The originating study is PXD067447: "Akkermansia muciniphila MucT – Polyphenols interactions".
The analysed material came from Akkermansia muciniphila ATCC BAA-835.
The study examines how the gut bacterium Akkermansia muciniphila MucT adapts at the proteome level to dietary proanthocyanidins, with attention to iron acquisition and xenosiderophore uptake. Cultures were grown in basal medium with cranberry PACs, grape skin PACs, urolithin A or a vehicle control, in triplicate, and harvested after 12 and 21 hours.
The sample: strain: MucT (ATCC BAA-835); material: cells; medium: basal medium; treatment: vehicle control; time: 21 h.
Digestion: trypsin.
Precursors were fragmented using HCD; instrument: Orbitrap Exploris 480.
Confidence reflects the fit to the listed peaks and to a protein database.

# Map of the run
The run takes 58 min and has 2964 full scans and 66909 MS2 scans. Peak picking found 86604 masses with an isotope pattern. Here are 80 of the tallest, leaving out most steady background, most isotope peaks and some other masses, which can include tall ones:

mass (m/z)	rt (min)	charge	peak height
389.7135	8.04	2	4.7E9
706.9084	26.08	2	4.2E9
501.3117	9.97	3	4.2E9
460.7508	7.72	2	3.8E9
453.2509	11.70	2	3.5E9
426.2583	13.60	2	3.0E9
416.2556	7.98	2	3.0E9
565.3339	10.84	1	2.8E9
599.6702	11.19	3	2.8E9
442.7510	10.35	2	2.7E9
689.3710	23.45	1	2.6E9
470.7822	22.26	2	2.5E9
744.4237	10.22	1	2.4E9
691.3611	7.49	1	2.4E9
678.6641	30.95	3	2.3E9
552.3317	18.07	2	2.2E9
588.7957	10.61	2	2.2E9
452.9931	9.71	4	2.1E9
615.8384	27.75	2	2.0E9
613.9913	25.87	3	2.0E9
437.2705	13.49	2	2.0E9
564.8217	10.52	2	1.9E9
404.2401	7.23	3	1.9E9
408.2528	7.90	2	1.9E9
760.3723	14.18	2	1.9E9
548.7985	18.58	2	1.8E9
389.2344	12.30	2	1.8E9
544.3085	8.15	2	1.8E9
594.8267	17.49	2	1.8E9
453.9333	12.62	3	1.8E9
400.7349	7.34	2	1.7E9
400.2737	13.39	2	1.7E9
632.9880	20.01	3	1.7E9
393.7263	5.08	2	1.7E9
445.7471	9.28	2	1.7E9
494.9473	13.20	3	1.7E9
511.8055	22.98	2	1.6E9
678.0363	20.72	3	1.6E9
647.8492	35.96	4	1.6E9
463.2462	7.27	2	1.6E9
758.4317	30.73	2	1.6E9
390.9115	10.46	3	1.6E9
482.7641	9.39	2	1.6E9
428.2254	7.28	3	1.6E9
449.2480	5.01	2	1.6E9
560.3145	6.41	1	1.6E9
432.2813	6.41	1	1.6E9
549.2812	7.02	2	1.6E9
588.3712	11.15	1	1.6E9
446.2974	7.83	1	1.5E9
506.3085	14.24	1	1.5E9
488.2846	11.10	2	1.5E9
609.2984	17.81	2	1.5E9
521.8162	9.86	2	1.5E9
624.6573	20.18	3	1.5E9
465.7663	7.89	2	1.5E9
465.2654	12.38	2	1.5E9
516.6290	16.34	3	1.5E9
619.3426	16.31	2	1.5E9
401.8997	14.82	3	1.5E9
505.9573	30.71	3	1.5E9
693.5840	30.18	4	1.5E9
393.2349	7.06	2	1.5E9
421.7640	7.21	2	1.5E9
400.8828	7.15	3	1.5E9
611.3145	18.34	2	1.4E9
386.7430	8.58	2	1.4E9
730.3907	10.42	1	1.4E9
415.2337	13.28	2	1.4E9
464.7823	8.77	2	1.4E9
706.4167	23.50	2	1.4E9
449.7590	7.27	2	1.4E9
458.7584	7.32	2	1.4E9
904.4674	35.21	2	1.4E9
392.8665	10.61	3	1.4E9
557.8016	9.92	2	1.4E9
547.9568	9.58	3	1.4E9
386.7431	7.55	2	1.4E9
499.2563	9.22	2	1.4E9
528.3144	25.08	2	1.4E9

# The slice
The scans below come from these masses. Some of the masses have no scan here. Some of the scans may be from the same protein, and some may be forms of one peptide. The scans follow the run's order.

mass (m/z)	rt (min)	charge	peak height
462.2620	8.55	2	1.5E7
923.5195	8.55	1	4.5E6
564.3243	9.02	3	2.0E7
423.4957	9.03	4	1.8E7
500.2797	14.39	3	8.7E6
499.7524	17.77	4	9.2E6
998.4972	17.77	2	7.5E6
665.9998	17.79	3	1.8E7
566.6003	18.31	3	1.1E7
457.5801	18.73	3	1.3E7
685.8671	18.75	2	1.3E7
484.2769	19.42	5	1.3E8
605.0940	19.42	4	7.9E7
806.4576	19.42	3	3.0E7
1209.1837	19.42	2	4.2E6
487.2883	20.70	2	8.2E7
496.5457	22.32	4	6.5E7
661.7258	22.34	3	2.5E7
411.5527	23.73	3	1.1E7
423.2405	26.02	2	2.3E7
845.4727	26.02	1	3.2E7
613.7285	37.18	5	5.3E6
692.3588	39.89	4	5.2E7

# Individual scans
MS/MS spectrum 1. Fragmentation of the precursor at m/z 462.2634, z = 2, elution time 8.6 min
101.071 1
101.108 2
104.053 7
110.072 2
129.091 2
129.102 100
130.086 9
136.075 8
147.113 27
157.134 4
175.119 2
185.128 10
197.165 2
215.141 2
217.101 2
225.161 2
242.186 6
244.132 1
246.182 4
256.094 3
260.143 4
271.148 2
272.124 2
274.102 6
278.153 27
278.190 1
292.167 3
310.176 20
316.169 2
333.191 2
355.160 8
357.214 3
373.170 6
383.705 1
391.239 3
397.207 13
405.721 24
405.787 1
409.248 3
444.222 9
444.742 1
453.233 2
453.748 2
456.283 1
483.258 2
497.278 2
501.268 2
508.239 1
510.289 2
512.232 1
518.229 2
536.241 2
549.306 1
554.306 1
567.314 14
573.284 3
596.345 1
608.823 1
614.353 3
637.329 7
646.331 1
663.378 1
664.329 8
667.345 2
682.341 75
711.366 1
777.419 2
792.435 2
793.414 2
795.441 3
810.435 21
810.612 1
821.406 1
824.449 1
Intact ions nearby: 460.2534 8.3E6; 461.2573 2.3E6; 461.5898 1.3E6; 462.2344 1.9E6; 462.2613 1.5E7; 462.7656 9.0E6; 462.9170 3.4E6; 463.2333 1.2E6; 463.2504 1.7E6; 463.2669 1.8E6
Peptide call: LKDGTVYK, near certain
Protein: Uncharacterized protein (Amuc_1473, B2UL22)
Assigned peaks: 129.10 y1-H2O | 682.34 y6 | 147.11 y1 | 405.72 y7^2 | 810.44 y7 | 310.18 y2 | 567.31 y5 | 397.21 b4-NH3 | 130.09 y1-NH3 | 664.33 y6-H2O | 136.08 Y immonium | 242.19 b2 | 274.10 internal DGT | 373.17 internal DGTV | 256.09 internal DGT-H2O | 357.21 b3 | 614.35 b6 | 409.25 y3 | 292.17 y2-H2O | 225.16 b2-NH3 | 453.75 p-NH3^2 | 793.41 y7-NH3 | 777.42 b7 | 510.29 y4 | 101.11 K immonium | 596.35 b6-H2O | 549.31 y5-H2O

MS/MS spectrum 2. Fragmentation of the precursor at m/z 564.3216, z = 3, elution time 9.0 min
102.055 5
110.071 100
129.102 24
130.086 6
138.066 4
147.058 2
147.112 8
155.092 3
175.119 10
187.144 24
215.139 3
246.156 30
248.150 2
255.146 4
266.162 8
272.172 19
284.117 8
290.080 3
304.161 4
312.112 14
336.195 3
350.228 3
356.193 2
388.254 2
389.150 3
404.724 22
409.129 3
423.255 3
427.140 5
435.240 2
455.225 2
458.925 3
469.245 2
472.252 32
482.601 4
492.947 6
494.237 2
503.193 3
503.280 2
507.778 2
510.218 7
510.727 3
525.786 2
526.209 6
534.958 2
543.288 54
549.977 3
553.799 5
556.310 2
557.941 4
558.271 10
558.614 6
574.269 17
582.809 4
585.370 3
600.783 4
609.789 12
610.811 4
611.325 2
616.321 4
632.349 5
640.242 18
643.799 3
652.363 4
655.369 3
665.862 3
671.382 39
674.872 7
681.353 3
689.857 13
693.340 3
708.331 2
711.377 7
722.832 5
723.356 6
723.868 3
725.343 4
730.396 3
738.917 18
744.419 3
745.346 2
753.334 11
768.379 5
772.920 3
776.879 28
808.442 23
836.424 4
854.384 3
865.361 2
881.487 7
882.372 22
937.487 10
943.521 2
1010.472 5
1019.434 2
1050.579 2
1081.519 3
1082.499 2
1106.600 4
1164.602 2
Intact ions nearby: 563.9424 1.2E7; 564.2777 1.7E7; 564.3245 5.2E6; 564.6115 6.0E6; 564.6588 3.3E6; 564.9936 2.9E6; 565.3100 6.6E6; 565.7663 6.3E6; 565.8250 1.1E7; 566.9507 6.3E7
Peptide call: TIKKNPQGLAHDAAVK, very likely
Protein: Uncharacterized protein (Amuc_1473, B2UL22)
Assigned peaks: 110.07 H immonium | 187.14 a2 | 129.10 y1-H2O | 738.92 y14^2 | 147.11 y1 | 674.87 y13^2 | 881.49 y9 | 711.38 y7 | 492.95 y14^3 | 130.09 y1-NH3 | 553.80 y11^2 | 652.36 b12^2 | 1106.60 y11 | 215.14 b2 | 665.86 y13-H2O^2 | 730.40 y14-NH3^2 | 772.92 b15^2 | 585.37 b5 | 388.25 y4 | 356.19 y7^2 | 503.28 y5

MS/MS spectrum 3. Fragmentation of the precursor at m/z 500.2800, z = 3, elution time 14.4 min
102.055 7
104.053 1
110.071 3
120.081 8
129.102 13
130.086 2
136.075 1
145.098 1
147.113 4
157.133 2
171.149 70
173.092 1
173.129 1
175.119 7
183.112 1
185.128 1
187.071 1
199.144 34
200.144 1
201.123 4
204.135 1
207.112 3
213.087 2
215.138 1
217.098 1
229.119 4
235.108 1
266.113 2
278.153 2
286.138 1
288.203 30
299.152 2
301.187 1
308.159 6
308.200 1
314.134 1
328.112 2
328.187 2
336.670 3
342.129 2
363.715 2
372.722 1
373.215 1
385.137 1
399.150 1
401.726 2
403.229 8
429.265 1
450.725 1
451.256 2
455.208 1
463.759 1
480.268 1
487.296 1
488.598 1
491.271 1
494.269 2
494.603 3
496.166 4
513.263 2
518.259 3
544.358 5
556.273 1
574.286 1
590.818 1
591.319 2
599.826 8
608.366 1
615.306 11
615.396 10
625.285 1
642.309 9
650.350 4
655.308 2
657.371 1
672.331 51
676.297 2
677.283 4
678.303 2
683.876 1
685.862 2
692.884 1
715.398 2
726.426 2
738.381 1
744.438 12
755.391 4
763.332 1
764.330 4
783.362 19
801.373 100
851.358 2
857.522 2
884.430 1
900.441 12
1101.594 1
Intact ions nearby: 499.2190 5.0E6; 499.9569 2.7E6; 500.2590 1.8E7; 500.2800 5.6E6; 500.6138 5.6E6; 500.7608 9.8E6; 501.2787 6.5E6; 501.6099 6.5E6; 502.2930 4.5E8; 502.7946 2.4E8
Peptide call: KATPDELEAARIGK, near certain
Protein: Uncharacterized protein (Amuc_1473, B2UL22)
Assigned peaks: 129.10 y1-H2O | 744.44 y7 | 615.40 y6 | 642.31 b6 | 599.83 y11^2 | 102.06 E immonium | 544.36 y5 | 755.39 b7 | 650.35 y12^2 | 147.11 y1 | 494.60 p-NH3^3 | 685.86 y13^2 | 513.26 b5 | 857.52 y8 | 726.43 y7-H2O | 363.72 y7-H2O^2 | 591.32 y11-NH3^2 | 130.09 y1-NH3 | 590.82 y11-H2O^2 | 625.29 b6-NH3 | 372.72 y7^2 | 301.19 b3 | 884.43 b8 | 204.14 y2 | 1101.59 y10 | 183.11 b2-NH3 | 308.20 y6^2 | 429.27 y8^2
Looks chimeric with: VVEGPDDIR (2+), giving 175.12 y1 | 199.14 b2 | 288.20 y2 | 328.19 b3 | 403.23 y3 | 518.26 y4 | 672.33 y6 | 801.37 y7 | 900.44 y8

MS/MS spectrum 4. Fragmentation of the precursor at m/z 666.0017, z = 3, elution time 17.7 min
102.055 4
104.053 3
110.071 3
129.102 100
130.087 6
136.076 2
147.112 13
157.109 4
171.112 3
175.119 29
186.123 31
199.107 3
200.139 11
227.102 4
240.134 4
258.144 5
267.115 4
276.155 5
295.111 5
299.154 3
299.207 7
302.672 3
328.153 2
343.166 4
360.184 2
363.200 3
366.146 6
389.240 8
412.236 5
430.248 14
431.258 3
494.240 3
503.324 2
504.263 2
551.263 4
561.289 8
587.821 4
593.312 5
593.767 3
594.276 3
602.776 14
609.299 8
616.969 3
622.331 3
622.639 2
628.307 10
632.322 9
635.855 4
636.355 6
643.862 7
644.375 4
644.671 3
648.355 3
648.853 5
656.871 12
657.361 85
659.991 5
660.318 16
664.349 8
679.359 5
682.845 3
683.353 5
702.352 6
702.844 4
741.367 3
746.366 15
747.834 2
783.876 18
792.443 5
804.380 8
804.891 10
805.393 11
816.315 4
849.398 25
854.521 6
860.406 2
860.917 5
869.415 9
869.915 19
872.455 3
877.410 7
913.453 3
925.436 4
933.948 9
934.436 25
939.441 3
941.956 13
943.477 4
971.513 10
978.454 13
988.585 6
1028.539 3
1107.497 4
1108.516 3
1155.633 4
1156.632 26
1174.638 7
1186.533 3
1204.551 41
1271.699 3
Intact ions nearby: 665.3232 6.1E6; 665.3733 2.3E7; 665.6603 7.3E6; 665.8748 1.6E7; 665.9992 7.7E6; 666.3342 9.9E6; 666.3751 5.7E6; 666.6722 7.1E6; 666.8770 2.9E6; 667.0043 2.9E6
Peptide call: IGKMYAKPETMNAGDLEK, near certain
Protein: Uncharacterized protein (Amuc_1473, B2UL22)
Assigned peaks: 129.10 y1-H2O | 1204.55 y11 | 849.40 y15^2 | 783.88 y14^2 | 660.32 p-NH3^3 | 746.37 y7 | 430.25 b4 | 602.78 y11^2 | 941.96 y17^2 | 147.11 y1 | 978.45 y9 | 628.31 y17^3 | 632.32 y6 | 609.30 y16^3 | 804.38 b15^2 | 561.29 y5 | 664.35 b6 | 389.24 y3 | 877.41 y8 | 299.21 b3 | 130.09 y1-NH3 | 636.36 a6 | 702.35 y13^2 | 366.15 internal MYA | 258.14 y2-H2O | 860.92 b16^2 | 593.31 b5 | 792.44 b7 | 659.99 p-H2O^3 | 276.16 y2 | 412.24 b4-H2O | 925.44 b17^2 | 1107.50 y10 | 102.06 E immonium | 913.45 y16^2 | 1186.53 y11-H2O | 494.24 internal KMYA | 104.05 M immonium | 171.11 b2 | 593.77 y11-H2O^2 | 682.85 b12^2 | 363.20 internal YAK | 136.08 Y immonium | 504.26 y4 | 328.15 internal PET

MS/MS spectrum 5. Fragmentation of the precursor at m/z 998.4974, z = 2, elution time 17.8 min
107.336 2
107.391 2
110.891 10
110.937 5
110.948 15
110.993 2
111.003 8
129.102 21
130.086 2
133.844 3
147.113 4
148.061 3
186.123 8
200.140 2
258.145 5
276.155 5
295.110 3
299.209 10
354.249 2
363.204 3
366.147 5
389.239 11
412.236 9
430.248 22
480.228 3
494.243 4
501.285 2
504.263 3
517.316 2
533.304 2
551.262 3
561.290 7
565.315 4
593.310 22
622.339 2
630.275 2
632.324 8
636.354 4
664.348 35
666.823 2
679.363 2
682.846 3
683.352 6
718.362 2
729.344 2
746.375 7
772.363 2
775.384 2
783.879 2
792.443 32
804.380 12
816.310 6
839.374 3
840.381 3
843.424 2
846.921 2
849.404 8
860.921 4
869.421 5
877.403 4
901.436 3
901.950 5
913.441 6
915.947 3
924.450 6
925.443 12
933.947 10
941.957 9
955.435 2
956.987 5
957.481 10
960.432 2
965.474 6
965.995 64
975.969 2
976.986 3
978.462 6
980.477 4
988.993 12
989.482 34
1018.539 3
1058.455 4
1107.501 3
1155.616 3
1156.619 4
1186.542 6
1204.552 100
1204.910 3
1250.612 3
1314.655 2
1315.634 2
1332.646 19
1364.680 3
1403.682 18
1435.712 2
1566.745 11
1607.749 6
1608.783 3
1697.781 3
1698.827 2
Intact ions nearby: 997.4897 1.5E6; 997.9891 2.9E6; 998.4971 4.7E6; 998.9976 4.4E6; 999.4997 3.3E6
The same neutral mass as scan 4, at another charge and at about the same time. The peaks in common include scan 4's y8, y9, y10, y11, y14^2, y15^2, y16^2 and y17^2.
Peptide call: IGKMYAKPETMNAGDLEK, near certain
Protein: Uncharacterized protein (Amuc_1473, B2UL22)
Assigned peaks: 1204.55 y11 | 664.35 b6 | 989.48 p-H2O^2 | 792.44 b7 | 430.25 b4 | 593.31 b5 | 129.10 y1-H2O | 1332.65 y12 | 1403.68 y13 | 925.44 b17^2 | 804.38 b15^2 | 1566.75 y14 | 389.24 y3 | 299.21 b3 | 941.96 y17^2 | 412.24 b4-H2O | 186.12 internal GK | 632.32 y6 | 849.40 y15^2 | 561.29 y5 | 746.38 y7 | 978.46 y9 | 913.44 y16^2 | 1607.75 b15 | 1186.54 y11-H2O | 276.16 y2 | 366.15 internal MYA | 258.15 y2-H2O | 147.11 y1 | 860.92 b16^2 | 877.40 y8 | 636.35 a6 | 494.24 internal KMYA | 565.32 a5 | 1018.54 b9 | 840.38 y15-H2O^2 | 1364.68 b12 | 1107.50 y10 | 1250.61 b11 | 480.23 internal GKMY | 682.85 b12^2 | 1697.78 y15 | 295.11 internal MY | 504.26 y4 | 363.20 internal YAK | 783.88 y14^2 | 200.14 internal AK | 960.43 y9-H2O | 1315.63 y12-NH3 | 1314.66 y12-H2O | 130.09 y1-NH3 | 1435.71 b13 | 729.34 y7-NH3 | 718.36 b13^2 | 666.82 y12^2

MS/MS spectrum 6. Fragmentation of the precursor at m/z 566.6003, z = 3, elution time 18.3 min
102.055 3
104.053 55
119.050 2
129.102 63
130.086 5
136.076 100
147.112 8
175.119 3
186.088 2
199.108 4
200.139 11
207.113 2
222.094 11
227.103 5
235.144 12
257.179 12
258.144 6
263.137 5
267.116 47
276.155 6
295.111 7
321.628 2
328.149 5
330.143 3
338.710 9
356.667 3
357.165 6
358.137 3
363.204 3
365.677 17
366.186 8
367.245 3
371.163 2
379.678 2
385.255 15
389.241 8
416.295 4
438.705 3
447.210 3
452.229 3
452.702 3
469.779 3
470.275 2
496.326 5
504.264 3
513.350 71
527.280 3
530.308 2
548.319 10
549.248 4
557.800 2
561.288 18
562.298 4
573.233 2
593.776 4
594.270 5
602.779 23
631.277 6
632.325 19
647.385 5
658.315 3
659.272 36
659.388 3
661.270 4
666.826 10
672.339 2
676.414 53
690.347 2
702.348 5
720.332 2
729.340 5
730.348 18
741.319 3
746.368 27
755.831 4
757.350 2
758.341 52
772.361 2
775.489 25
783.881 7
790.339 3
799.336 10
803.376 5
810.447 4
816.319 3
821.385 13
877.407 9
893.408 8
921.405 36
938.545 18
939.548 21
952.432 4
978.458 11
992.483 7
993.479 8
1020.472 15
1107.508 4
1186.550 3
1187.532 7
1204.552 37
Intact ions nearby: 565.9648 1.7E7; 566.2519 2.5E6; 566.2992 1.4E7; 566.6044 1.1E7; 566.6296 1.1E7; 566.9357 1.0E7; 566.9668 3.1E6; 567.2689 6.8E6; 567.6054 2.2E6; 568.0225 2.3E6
Against scan 5, the neutral mass is about 298.20 Da lighter. Shared peaks include scan 5's y6, y7, y8, y9, y10, y11, y12^2 and y14^2. Moved by the same mass: that scan's b5 to 295.11 (b2 here), b9 to 720.33 (b6 here), b11 to 952.43 (b8 here).
Peptide call: MYAKPETMNAGDLEK, near certain
Protein: Uncharacterized protein (Amuc_1473, B2UL22)
Assigned peaks: 136.08 Y immonium | 129.10 y1-H2O | 104.05 M immonium | 267.12 a2 | 1204.55 y11 | 746.37 y7 | 602.78 y11^2 | 632.33 y6 | 561.29 y5 | 821.39 b7 | 200.14 internal AK | 978.46 y9 | 666.83 y12^2 | 877.41 y8 | 147.11 y1 | 389.24 y3 | 295.11 b2 | 1187.53 y11-NH3 | 783.88 y14^2 | 276.16 y2 | 258.14 y2-H2O | 803.38 b7-H2O | 729.34 y7-NH3 | 227.10 internal PE | 328.15 internal PET | 594.27 y11-NH3^2 | 130.09 y1-NH3 | 702.35 y13^2 | 1107.51 y10 | 593.78 y11-H2O^2 | 952.43 b8 | 199.11 internal PE-CO | 358.14 internal NAGD | 504.26 y4 | 363.20 internal YAK | 1186.55 y11-H2O | 658.32 y12-NH3^2 | 102.06 E immonium | 573.23 internal PETMN | 186.09 internal NA | 720.33 b6
Looks chimeric with: TDRDNGVYVYPLRK (3+), giving 416.30 y3 | 513.35 y4 | 659.27 b6 | 676.41 y5 | 758.34 b7 | 921.41 b8 | 938.55 y7 | 1020.47 b9

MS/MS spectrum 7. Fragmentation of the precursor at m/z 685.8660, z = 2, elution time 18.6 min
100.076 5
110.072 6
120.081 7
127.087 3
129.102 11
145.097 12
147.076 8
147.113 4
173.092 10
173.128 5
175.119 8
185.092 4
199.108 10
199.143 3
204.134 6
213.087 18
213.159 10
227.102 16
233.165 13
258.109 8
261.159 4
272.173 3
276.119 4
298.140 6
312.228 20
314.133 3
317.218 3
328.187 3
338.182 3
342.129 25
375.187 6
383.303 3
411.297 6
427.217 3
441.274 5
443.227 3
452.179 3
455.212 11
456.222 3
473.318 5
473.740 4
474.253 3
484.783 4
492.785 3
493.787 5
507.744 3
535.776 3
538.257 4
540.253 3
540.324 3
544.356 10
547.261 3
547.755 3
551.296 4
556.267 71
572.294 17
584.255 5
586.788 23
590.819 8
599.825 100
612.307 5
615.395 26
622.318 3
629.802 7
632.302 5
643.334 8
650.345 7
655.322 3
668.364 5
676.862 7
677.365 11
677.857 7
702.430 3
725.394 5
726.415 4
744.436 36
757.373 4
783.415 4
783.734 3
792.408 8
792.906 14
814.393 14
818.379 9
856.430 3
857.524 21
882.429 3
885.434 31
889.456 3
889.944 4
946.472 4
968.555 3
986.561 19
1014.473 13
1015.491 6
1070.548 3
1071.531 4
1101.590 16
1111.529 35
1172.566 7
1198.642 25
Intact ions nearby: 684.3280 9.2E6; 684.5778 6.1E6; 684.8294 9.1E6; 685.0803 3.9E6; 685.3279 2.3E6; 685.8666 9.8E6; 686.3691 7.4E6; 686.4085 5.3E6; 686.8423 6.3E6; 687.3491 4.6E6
Relative to scan 3, this peptide measures about 128.10 Da lighter. Shared peaks include that scan's y2, y5, y6, y7, y8, y10, y11^2 and y12^2. Shifted by that mass: that scan's b3 to 173.09 (b2 here).
Peptide call: ATPDELEAARIGK, near certain
Protein: Uncharacterized protein (Amuc_1473, B2UL22)
Assigned peaks: 599.83 y11^2 | 744.44 y7 | 615.40 y6 | 342.13 internal PDE | 1198.64 y11 | 857.52 y8 | 986.56 y9 | 1101.59 y10 | 145.10 a2 | 129.10 y1-H2O | 677.37 p-H2O^2+i | 455.21 internal PDEL | 173.09 b2 | 544.36 y5 | 590.82 y11-H2O^2 | 650.35 y12^2 | 676.86 p-H2O^2 | 204.13 y2 | 493.79 y9^2 | 584.26 internal PDELE | 473.32 y4 | 551.30 y10^2 | 147.11 y1 | 484.78 y9-H2O^2 | 314.13 internal TPD | 317.22 y3 | 968.56 y9-H2O
Looks chimeric with: SLPEKWAEEQR (2+), giving 175.12 y1 | 427.22 b4 | 632.30 y5 | 818.38 y6 | 946.47 y7 | 1172.57 y9

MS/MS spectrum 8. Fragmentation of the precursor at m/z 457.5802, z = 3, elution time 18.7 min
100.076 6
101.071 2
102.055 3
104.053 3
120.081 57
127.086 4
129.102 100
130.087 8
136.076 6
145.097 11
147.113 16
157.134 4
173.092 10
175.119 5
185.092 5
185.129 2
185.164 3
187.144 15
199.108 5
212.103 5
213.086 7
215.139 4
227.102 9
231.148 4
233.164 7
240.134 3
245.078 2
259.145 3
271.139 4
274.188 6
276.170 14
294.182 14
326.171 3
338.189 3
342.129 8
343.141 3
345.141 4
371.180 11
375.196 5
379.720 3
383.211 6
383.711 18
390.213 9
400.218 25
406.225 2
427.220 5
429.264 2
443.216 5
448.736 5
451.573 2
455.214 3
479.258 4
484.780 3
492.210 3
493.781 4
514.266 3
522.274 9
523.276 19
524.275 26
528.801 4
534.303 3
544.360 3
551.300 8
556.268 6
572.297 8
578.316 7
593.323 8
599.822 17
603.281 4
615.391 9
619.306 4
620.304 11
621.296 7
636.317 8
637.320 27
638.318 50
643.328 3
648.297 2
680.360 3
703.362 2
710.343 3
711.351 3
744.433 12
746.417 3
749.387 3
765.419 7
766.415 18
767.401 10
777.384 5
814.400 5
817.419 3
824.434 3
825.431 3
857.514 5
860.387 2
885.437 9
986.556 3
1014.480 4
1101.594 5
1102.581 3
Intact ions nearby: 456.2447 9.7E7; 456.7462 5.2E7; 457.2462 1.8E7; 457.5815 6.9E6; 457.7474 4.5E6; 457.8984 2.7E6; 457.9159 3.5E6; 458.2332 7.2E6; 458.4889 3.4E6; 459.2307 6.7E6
The same neutral mass as scan 7, at another charge and at about the same time. The peaks in common include that scan's y6, y7, y8, y9, y9^2, y10, y10^2 and y11^2.
Peptide call: ATPDELEAARIGK, very likely
Protein: Uncharacterized protein (Amuc_1473, B2UL22)
Assigned peaks: 129.10 y1-H2O | 400.22 y11^3 | 599.82 y11^2 | 147.11 y1 | 744.43 y7 | 145.10 a2 | 173.09 b2 | 615.39 y6 | 130.09 y1-NH3 | 551.30 y10^2 | 857.51 y8 | 1101.59 y10 | 493.78 y9^2 | 102.06 E immonium | 986.56 y9 | 544.36 y5 | 484.78 y9-H2O^2 | 429.26 y8^2 | 451.57 p-H2O^3

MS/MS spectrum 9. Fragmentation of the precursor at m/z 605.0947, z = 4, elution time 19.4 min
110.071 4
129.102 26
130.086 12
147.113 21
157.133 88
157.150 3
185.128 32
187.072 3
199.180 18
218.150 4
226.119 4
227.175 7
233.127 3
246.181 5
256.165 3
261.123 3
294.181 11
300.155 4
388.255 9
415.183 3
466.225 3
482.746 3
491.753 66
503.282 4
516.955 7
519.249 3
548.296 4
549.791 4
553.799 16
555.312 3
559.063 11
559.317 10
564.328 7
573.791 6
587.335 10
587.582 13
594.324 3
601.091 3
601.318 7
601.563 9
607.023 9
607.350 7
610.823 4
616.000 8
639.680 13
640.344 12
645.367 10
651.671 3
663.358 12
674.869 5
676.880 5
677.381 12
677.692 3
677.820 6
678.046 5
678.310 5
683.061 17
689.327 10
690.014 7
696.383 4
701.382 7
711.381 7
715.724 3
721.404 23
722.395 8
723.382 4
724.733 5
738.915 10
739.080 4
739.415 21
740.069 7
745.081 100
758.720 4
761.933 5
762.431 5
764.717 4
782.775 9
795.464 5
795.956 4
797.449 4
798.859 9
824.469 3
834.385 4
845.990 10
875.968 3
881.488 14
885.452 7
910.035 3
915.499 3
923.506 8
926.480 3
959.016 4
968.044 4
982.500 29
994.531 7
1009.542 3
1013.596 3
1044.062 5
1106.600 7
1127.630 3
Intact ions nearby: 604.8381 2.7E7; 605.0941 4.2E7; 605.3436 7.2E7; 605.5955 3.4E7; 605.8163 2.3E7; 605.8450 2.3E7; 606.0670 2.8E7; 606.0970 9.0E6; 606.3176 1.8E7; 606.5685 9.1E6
Relative to scan 2, this peptide measures about 726.41 Da heavier. Shared peaks include that scan's y4, y5, y7, y9, y11, y11^2, y13^2 and y14^2.
Peptide call: ALADLDKTIKKNPQGLAHDAAVK, near certain
Protein: Uncharacterized protein (Amuc_1473, B2UL22)
Assigned peaks: 745.08 y21^3 | 157.13 a2 | 185.13 b2 | 129.10 y1-H2O | 721.40 y20^3 | 147.11 y1 | 683.06 y19^3 | 553.80 y11^2 | 881.49 y9 | 587.58 y22^4+i | 677.38 b19^3 | 640.34 y6 | 130.09 y1-NH3 | 559.06 y21^4 | 738.92 y14^2 | 845.99 y16^2 | 559.32 y21^4+i | 645.37 y18^3 | 587.34 y22^4 | 388.26 y4 | 782.78 y22^3 | 607.02 y17^3 | 923.51 b9-H2O | 711.38 y7 | 564.33 y16^3 | 1106.60 y11 | 795.46 y15^2 | 674.87 y13^2 | 724.73 b21^3 | 246.18 y2 | 610.82 y12^2 | 110.07 H immonium | 300.16 internal LAD | 226.12 internal PQ | 503.28 y5 | 797.45 b15^2 | 910.04 y17^2 | 415.18 internal ADLD | 1009.54 y10 | 824.47 y8 | 1127.63 b22-NH3^2 | 256.17 b3 | 187.07 internal AD
Looks chimeric with: LLPYQKGDFK (2+), giving 227.18 b2 | 294.18 y2 | 594.32 y5 | 885.45 y7 | 915.50 b8 | 982.50 y8

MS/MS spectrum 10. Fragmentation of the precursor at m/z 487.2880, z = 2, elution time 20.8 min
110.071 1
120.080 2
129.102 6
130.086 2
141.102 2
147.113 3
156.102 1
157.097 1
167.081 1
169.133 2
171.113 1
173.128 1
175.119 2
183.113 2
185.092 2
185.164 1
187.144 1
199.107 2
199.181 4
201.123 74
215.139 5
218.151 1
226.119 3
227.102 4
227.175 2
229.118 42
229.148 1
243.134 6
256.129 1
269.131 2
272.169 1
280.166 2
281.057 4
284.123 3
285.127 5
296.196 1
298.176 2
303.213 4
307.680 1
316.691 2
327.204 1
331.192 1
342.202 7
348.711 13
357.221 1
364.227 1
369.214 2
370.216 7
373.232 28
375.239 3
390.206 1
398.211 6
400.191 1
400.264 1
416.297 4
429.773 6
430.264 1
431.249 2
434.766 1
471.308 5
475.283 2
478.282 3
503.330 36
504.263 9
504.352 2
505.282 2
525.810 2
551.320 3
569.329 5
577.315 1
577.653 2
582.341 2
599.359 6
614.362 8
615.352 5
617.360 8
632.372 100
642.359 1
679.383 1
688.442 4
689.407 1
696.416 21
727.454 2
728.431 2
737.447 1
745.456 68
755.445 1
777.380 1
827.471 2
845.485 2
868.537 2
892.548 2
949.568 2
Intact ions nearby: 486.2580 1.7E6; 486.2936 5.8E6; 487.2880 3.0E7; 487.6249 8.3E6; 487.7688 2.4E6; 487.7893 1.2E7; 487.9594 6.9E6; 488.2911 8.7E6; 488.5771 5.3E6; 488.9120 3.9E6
Peptide call: DLIESIRK, near certain
Protein: Uncharacterized protein (Amuc_1473, B2UL22)
Assigned peaks: 632.37 y5 | 201.12 a2 | 745.46 y6 | 229.12 b2 | 503.33 y4 | 373.23 y6^2 | 614.36 y5-H2O | 342.20 b3 | 429.77 y7^2 | 129.10 y1-H2O | 243.13 internal IE | 215.14 internal IE-CO | 199.18 internal LI-CO | 303.21 y2 | 416.30 y3 | 478.28 p-H2O^2 | 147.11 y1 | 316.69 y5^2 | 227.18 internal LI | 130.09 y1-NH3 | 728.43 y6-NH3 | 364.23 y6-H2O^2 | 307.68 y5-H2O^2 | 357.22 internal SIR

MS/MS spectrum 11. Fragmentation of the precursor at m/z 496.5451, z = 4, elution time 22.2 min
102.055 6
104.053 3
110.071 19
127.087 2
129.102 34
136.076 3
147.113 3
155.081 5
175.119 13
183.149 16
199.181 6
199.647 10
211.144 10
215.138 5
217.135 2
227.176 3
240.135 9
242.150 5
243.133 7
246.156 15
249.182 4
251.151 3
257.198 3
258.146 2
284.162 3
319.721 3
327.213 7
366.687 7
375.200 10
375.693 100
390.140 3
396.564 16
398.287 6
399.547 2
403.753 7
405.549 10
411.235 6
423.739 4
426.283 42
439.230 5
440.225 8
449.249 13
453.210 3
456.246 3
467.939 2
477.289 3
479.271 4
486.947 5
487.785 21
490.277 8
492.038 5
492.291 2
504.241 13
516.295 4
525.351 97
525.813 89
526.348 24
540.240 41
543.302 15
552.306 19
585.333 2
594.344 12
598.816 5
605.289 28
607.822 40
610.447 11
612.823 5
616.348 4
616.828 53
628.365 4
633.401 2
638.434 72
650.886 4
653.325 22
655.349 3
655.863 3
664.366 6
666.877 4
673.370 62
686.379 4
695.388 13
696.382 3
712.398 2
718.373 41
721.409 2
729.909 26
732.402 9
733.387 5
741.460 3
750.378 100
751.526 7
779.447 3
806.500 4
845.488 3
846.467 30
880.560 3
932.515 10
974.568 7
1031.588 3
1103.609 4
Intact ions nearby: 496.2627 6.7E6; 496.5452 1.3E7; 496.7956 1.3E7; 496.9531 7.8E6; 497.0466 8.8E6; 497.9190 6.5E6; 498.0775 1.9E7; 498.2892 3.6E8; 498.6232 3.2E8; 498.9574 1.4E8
Peptide call: ARVVVLLEEKKLTEEAR, near certain
Protein: Uncharacterized protein (Amuc_1473, B2UL22)
Assigned peaks: 525.35 b5 | 638.43 b6 | 673.37 y11^2 | 616.83 y10^2 | 426.28 b4 | 718.37 y6 | 607.82 y10-H2O^2 | 846.47 y7 | 605.29 y5 | 729.91 y12^2 | 487.79 y8^2 | 552.31 y9^2 | 543.30 y9-H2O^2 | 246.16 y2 | 175.12 y1 | 504.24 y4 | 449.25 y11^3 | 375.20 y3 | 240.14 internal EK-H2O | 327.21 b3 | 751.53 b7 | 974.57 y8 | 243.13 internal LE | 102.06 E immonium | 664.37 y11-H2O^2 | 398.29 a4 | 199.18 internal LL-CO | 486.95 y12^3 | 492.04 p-H2O^4 | 215.14 internal LT | 1103.61 y9 | 423.74 y7^2 | 479.27 y8-NH3^2 | 880.56 b8 | 227.18 internal LL | 779.45 y13^2 | 257.20 internal KK | 319.72 b6^2 | 633.40 b11^2 | 492.29 p-NH3^4 | 258.15 internal EK
Looks chimeric with: AGIPLSYDR (2+), giving 242.15 b3 | 453.21 y3 | 540.24 y4 | 653.33 y5 | 750.38 y6

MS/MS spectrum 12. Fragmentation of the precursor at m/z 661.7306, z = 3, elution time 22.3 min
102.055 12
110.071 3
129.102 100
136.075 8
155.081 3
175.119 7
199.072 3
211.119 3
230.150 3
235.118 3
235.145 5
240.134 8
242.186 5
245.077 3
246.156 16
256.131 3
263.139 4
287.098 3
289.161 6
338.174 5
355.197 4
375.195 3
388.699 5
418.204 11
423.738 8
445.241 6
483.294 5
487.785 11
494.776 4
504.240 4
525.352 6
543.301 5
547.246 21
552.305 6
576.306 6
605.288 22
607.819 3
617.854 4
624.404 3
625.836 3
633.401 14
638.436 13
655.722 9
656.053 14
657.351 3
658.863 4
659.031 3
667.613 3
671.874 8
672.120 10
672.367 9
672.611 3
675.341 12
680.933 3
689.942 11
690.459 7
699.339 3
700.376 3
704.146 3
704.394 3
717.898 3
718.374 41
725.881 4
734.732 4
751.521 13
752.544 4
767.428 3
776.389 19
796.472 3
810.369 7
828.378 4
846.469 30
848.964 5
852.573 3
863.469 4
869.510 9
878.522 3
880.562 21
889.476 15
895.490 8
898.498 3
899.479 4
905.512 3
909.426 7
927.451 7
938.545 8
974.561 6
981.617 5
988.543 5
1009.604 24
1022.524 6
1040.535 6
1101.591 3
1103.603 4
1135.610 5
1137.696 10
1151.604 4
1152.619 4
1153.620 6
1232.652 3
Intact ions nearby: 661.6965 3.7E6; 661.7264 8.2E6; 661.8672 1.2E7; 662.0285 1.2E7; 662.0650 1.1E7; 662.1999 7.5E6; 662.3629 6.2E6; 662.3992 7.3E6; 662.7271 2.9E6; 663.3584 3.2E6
Same neutral mass as scan 11, at another charge and at about the same time. Shared peaks include that scan's y5, y6, y7, y7^2, y8, y8^2, y9 and y9^2.
Peptide call: ARVVVLLEEKKLTEEAR, very likely
Protein: Uncharacterized protein (Amuc_1473, B2UL22)
Assigned peaks: 718.37 y6 | 846.47 y7 | 1009.60 b9 | 605.29 y5 | 880.56 b8 | 246.16 y2 | 656.05 p-NH3^3 | 633.40 b11^2 | 638.44 b6 | 751.52 b7 | 102.06 E immonium | 689.94 b12^2 | 487.79 y8^2 | 1137.70 b10 | 655.72 p-H2O^3 | 869.51 b15^2 | 423.74 y7^2 | 175.12 y1 | 525.35 b5 | 552.31 y9^2 | 974.56 y8 | 242.19 internal KL | 543.30 y9-H2O^2 | 504.24 y4 | 1103.60 y9 | 796.47 b14-NH3^2 | 375.20 y3 | 211.12 b2-NH3 | 1232.65 y10 | 878.52 y15^2 | 852.57 a8 | 680.93 b12-H2O^2 | 607.82 y10-H2O^2

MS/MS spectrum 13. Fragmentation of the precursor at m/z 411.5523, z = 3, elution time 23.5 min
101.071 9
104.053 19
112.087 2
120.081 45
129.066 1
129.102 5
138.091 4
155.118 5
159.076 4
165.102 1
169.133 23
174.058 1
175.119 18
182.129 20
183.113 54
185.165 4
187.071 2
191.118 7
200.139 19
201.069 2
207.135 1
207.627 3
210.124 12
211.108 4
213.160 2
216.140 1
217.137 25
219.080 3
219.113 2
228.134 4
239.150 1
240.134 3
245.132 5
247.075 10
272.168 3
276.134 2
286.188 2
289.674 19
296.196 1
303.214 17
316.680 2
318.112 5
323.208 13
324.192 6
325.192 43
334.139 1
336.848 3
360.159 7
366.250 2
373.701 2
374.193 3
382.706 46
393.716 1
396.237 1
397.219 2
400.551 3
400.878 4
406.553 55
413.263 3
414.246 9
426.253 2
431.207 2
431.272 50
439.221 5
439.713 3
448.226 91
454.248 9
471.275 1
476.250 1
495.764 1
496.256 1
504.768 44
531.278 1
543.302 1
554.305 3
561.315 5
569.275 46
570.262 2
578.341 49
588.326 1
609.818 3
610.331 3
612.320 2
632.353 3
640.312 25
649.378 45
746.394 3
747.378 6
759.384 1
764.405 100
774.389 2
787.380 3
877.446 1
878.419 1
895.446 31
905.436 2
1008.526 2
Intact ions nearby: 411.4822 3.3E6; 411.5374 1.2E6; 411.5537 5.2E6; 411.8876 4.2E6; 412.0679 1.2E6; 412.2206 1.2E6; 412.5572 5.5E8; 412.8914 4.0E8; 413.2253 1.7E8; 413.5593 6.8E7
Peptide call: [Gln->pyro-Glu]-QLLMDAFQKR, near certain
Protein: a variant or close relative of Uncharacterized protein (Amuc_1473, B2UL22)
Assigned peaks: 764.41 y6 | 448.23 y7^2 | 431.27 y3 | 578.34 y4 | 382.71 y6^2 | 120.08 F immonium | 649.38 y5 | 504.77 y8^2 | 325.19 y5^2 | 895.45 y7 | 217.14 internal LM-CO | 104.05 M immonium | 289.67 y4^2 | 175.12 y1 | 303.21 y2 | 247.08 internal MD | 414.25 y3-NH3 | 101.07 Q immonium | 360.16 internal LMD | 191.12 internal AF-CO | 747.38 y6-NH3 | 561.32 y9^2 | 318.11 internal MDA | 245.13 internal LM | 439.22 y7-H2O^2 | 159.08 internal DA-CO | 374.19 y6-NH3^2 | 207.63 y3-NH3^2 | 219.08 internal MD-CO | 632.35 y5-NH3 | 746.39 y6-H2O | 336.85 y8^3 | 413.26 y3-H2O | 439.71 y7-NH3^2 | 286.19 y2-NH3 | 316.68 y5-NH3^2 | 187.07 internal DA | 373.70 y6-H2O^2 | 276.13 internal FQ | 1008.53 y8 | 219.11 internal AF | 112.09 R-NH3 immonium | 878.42 y7-NH3 | 495.76 y8-H2O^2 | 216.14 y3^2 | 334.14 internal DAF | 496.26 y8-NH3^2

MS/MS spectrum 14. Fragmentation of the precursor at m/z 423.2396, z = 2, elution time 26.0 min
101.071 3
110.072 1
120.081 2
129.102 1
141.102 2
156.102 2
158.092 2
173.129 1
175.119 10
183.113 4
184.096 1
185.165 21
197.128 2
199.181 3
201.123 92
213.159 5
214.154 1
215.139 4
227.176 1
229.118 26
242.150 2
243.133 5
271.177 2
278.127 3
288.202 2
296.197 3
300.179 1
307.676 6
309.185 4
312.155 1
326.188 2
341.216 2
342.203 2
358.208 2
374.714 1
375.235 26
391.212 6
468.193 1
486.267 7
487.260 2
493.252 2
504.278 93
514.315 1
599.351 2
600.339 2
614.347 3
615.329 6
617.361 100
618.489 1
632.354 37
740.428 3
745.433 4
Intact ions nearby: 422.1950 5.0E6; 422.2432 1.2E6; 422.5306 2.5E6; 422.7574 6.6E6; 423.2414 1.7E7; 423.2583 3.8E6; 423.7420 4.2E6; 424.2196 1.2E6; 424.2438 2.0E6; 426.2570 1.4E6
Against scan 10, the neutral mass is about 128.10 Da lighter. Recurring here: scan 10's b2 and b3. Shifted by that mass: scan 10's y2 to 175.12 (y1 here), y3 to 288.20 (y2 here), y4 to 375.24 (y3 here), y5 to 504.28 (y4 here), y6 to 617.36 (y5 here).
Peptide call: DLIESIR, near certain
Protein: Uncharacterized protein (Amuc_1473, B2UL22)
Assigned peaks: 617.36 y5 | 504.28 y4 | 201.12 a2 | 375.24 y3 | 229.12 b2 | 175.12 y1 | 486.27 y4-H2O | 243.13 internal IE | 215.14 internal IE-CO | 309.19 y5^2 | 199.18 internal LI-CO | 158.09 y1-NH3 | 342.20 b3 | 600.34 y5-NH3 | 271.18 y2-NH3 | 358.21 y3-NH3 | 288.20 y2 | 599.35 y5-H2O | 227.18 internal LI | 300.18 y5-H2O^2
Looks chimeric with: VIQILCR (2+), giving 213.16 b2 | 278.13 y2 | 341.22 b3 | 391.21 y3 | 632.35 y5 | 745.43 y6

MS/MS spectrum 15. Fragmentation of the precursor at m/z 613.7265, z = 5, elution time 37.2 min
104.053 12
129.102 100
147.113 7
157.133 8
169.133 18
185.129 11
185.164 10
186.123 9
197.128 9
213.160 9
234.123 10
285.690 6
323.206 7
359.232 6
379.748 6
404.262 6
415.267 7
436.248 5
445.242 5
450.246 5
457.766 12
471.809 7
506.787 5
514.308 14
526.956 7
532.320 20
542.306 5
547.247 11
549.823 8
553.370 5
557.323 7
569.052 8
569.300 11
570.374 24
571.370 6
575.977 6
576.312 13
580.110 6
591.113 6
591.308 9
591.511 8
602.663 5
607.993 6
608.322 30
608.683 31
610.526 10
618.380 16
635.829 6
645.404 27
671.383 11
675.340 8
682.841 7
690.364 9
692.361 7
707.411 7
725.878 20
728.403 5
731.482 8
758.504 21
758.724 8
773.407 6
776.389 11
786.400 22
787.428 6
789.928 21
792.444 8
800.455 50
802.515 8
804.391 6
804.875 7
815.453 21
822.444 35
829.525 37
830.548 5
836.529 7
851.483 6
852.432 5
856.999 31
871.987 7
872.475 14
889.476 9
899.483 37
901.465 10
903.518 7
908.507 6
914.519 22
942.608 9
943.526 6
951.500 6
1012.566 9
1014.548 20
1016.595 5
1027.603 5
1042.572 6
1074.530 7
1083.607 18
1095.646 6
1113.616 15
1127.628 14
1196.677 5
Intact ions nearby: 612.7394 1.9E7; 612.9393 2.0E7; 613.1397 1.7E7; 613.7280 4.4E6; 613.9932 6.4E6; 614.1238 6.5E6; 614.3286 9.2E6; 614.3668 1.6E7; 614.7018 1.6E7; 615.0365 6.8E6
Against scan 4, this peptide measures about 1068.61 Da heavier. Recurring here: scan 4's b7, b12^2, b15^2 and y1.
Peptide call: IGKMYAKPETMNAGDLEKALADLDKTIK, very likely
Protein: Uncharacterized protein (Amuc_1473, B2UL22)
Assigned peaks: 129.10 y1-H2O | 899.48 y17-NH3^2 | 815.45 y15^2 | 872.48 b8-NH3 | 104.05 M immonium | 591.31 y27^5+i | 591.51 y27^5+2i | 792.44 b7 | 147.11 y1 | 903.52 y8 | 682.84 b12^2 | 359.23 y6^2 | 591.11 y27^5 | 804.39 b15^2 | 436.25 b8-H2O^2 | 1016.60 y9
Looks chimeric with: KLSVEDNLLAILQTRK (3+), giving 404.26 y3 | 532.32 y4 | 645.40 y5 | 786.40 b7 | 829.53 y7 | 942.61 y8 | 1012.57 b9 | 1083.61 b10

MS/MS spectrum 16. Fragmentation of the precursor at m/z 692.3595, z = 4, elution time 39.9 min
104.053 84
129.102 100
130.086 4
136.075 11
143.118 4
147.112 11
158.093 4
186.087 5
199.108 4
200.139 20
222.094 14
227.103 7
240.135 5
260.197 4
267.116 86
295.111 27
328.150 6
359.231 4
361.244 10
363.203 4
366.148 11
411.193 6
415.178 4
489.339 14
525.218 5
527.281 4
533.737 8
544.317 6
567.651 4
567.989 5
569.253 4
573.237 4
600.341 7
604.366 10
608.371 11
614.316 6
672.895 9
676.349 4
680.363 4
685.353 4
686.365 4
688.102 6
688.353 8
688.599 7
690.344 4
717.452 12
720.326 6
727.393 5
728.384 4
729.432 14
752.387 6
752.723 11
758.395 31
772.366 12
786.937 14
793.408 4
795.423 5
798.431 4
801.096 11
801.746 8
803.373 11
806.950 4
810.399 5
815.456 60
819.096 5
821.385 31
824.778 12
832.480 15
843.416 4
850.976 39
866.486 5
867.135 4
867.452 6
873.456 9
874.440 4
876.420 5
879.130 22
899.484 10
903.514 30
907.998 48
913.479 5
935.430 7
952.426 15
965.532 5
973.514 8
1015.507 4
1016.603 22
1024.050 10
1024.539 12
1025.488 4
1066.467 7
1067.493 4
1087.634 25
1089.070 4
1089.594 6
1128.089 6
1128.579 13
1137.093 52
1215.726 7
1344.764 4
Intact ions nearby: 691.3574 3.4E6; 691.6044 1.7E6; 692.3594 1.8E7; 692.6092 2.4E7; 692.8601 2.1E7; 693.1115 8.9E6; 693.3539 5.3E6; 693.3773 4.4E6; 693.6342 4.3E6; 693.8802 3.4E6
Against scan 15, this peptide measures about 298.19 Da lighter. The peaks in common include that scan's y1, y6^2, y8, y9 and y15^2. Shifted by that mass, divided by the ion's charge: scan 15's b12^2 to 533.74 (b9^2 here).
Peptide call: MYAKPETMNAGDLEKALADLDKTIK, near certain
Protein: Uncharacterized protein (Amuc_1473, B2UL22)
Assigned peaks: 129.10 y1-H2O | 267.12 a2 | 104.05 M immonium | 815.46 y15^2 | 1137.09 y21^2 | 908.00 y17^2 | 850.98 y16^2 | 758.40 y21^3 | 821.39 b7 | 903.51 y8 | 295.11 b2 | 1087.63 y10 | 879.13 y24^3 | 1016.60 y9 | 200.14 internal AK | 952.43 b8 | 832.48 y7 | 786.94 y14^2 | 489.34 y4 | 729.43 y13^2 | 1128.58 y21-NH3^2 | 824.78 y23^3 | 717.45 y6 | 801.10 y22^3 | 608.37 y11^2 | 136.08 Y immonium | 147.11 y1 | 803.37 b7-H2O | 366.15 b3 | 1024.05 y19^2 | 361.24 y3 | 604.37 y5 | 899.48 y17-NH3^2 | 672.90 y12^2 | 533.74 b9^2 | 688.35 p-NH3^4+i | 973.51 y18^2 | 227.10 internal PE | 688.60 p-NH3^4+2i | 1215.73 y11 | 1066.47 b9 | 411.19 b7^2 | 544.32 y10^2 | 1128.09 y21-H2O^2 | 328.15 internal PET | 688.10 p-NH3^4 | 720.33 b6 | 525.22 b9-NH3^2 | 567.99 y16^3+i | 186.09 internal NA | 359.23 y6^2 | 260.20 y2 | 806.95 y15-NH3^2 | 569.25 b10^2 | 158.09 internal NA-CO | 130.09 y1-NH3 | 1025.49 b19^2 | 567.65 y16^3 | 199.11 internal PE-CO | 1344.76 y12 | 363.20 internal YAK | 573.24 internal PETMN

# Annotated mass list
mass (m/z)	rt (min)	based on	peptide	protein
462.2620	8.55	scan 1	LKDGTVYK	Uncharacterized protein (B2UL22)
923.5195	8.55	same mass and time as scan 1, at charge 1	LKDGTVYK	Uncharacterized protein (B2UL22)
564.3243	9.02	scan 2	TIKKNPQGLAHDAAVK	Uncharacterized protein (B2UL22)
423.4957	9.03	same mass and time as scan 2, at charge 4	TIKKNPQGLAHDAAVK	Uncharacterized protein (B2UL22)
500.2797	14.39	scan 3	KATPDELEAARIGK	Uncharacterized protein (B2UL22)
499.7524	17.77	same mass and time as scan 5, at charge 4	IGKMYAKPETMNAGDLEK	Uncharacterized protein (B2UL22)
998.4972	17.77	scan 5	IGKMYAKPETMNAGDLEK	Uncharacterized protein (B2UL22)
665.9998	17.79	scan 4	IGKMYAKPETMNAGDLEK	Uncharacterized protein (B2UL22)
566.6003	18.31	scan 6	MYAKPETMNAGDLEK	Uncharacterized protein (B2UL22)
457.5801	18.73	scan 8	ATPDELEAARIGK	Uncharacterized protein (B2UL22)
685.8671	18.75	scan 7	ATPDELEAARIGK	Uncharacterized protein (B2UL22)
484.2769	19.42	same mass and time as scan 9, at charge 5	ALADLDKTIKKNPQGLAHDAAVK	Uncharacterized protein (B2UL22)
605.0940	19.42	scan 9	ALADLDKTIKKNPQGLAHDAAVK	Uncharacterized protein (B2UL22)
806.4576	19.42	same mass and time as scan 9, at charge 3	ALADLDKTIKKNPQGLAHDAAVK	Uncharacterized protein (B2UL22)
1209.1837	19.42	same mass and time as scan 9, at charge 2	ALADLDKTIKKNPQGLAHDAAVK	Uncharacterized protein (B2UL22)
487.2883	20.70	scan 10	DLIESIRK	Uncharacterized protein (B2UL22)
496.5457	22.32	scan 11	ARVVVLLEEKKLTEEAR	Uncharacterized protein (B2UL22)
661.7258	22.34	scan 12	ARVVVLLEEKKLTEEAR	Uncharacterized protein (B2UL22)
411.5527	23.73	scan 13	[Gln->pyro-Glu]-QLLMDAFQKR	a variant or close relative of Uncharacterized protein (B2UL22)
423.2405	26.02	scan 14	DLIESIR	Uncharacterized protein (B2UL22)
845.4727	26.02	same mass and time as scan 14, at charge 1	DLIESIR	Uncharacterized protein (B2UL22)
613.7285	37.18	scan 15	IGKMYAKPETMNAGDLEKALADLDKTIK	Uncharacterized protein (B2UL22)
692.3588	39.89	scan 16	MYAKPETMNAGDLEKALADLDKTIK	Uncharacterized protein (B2UL22)

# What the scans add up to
- Scans 1, 2, 3, 4, 5, 6, 7, 8, 9, 10, 11, 12, 13, 14, 15 and 16: 13 peptides of Uncharacterized protein (Amuc_1473, B2UL22) or of its close relatives.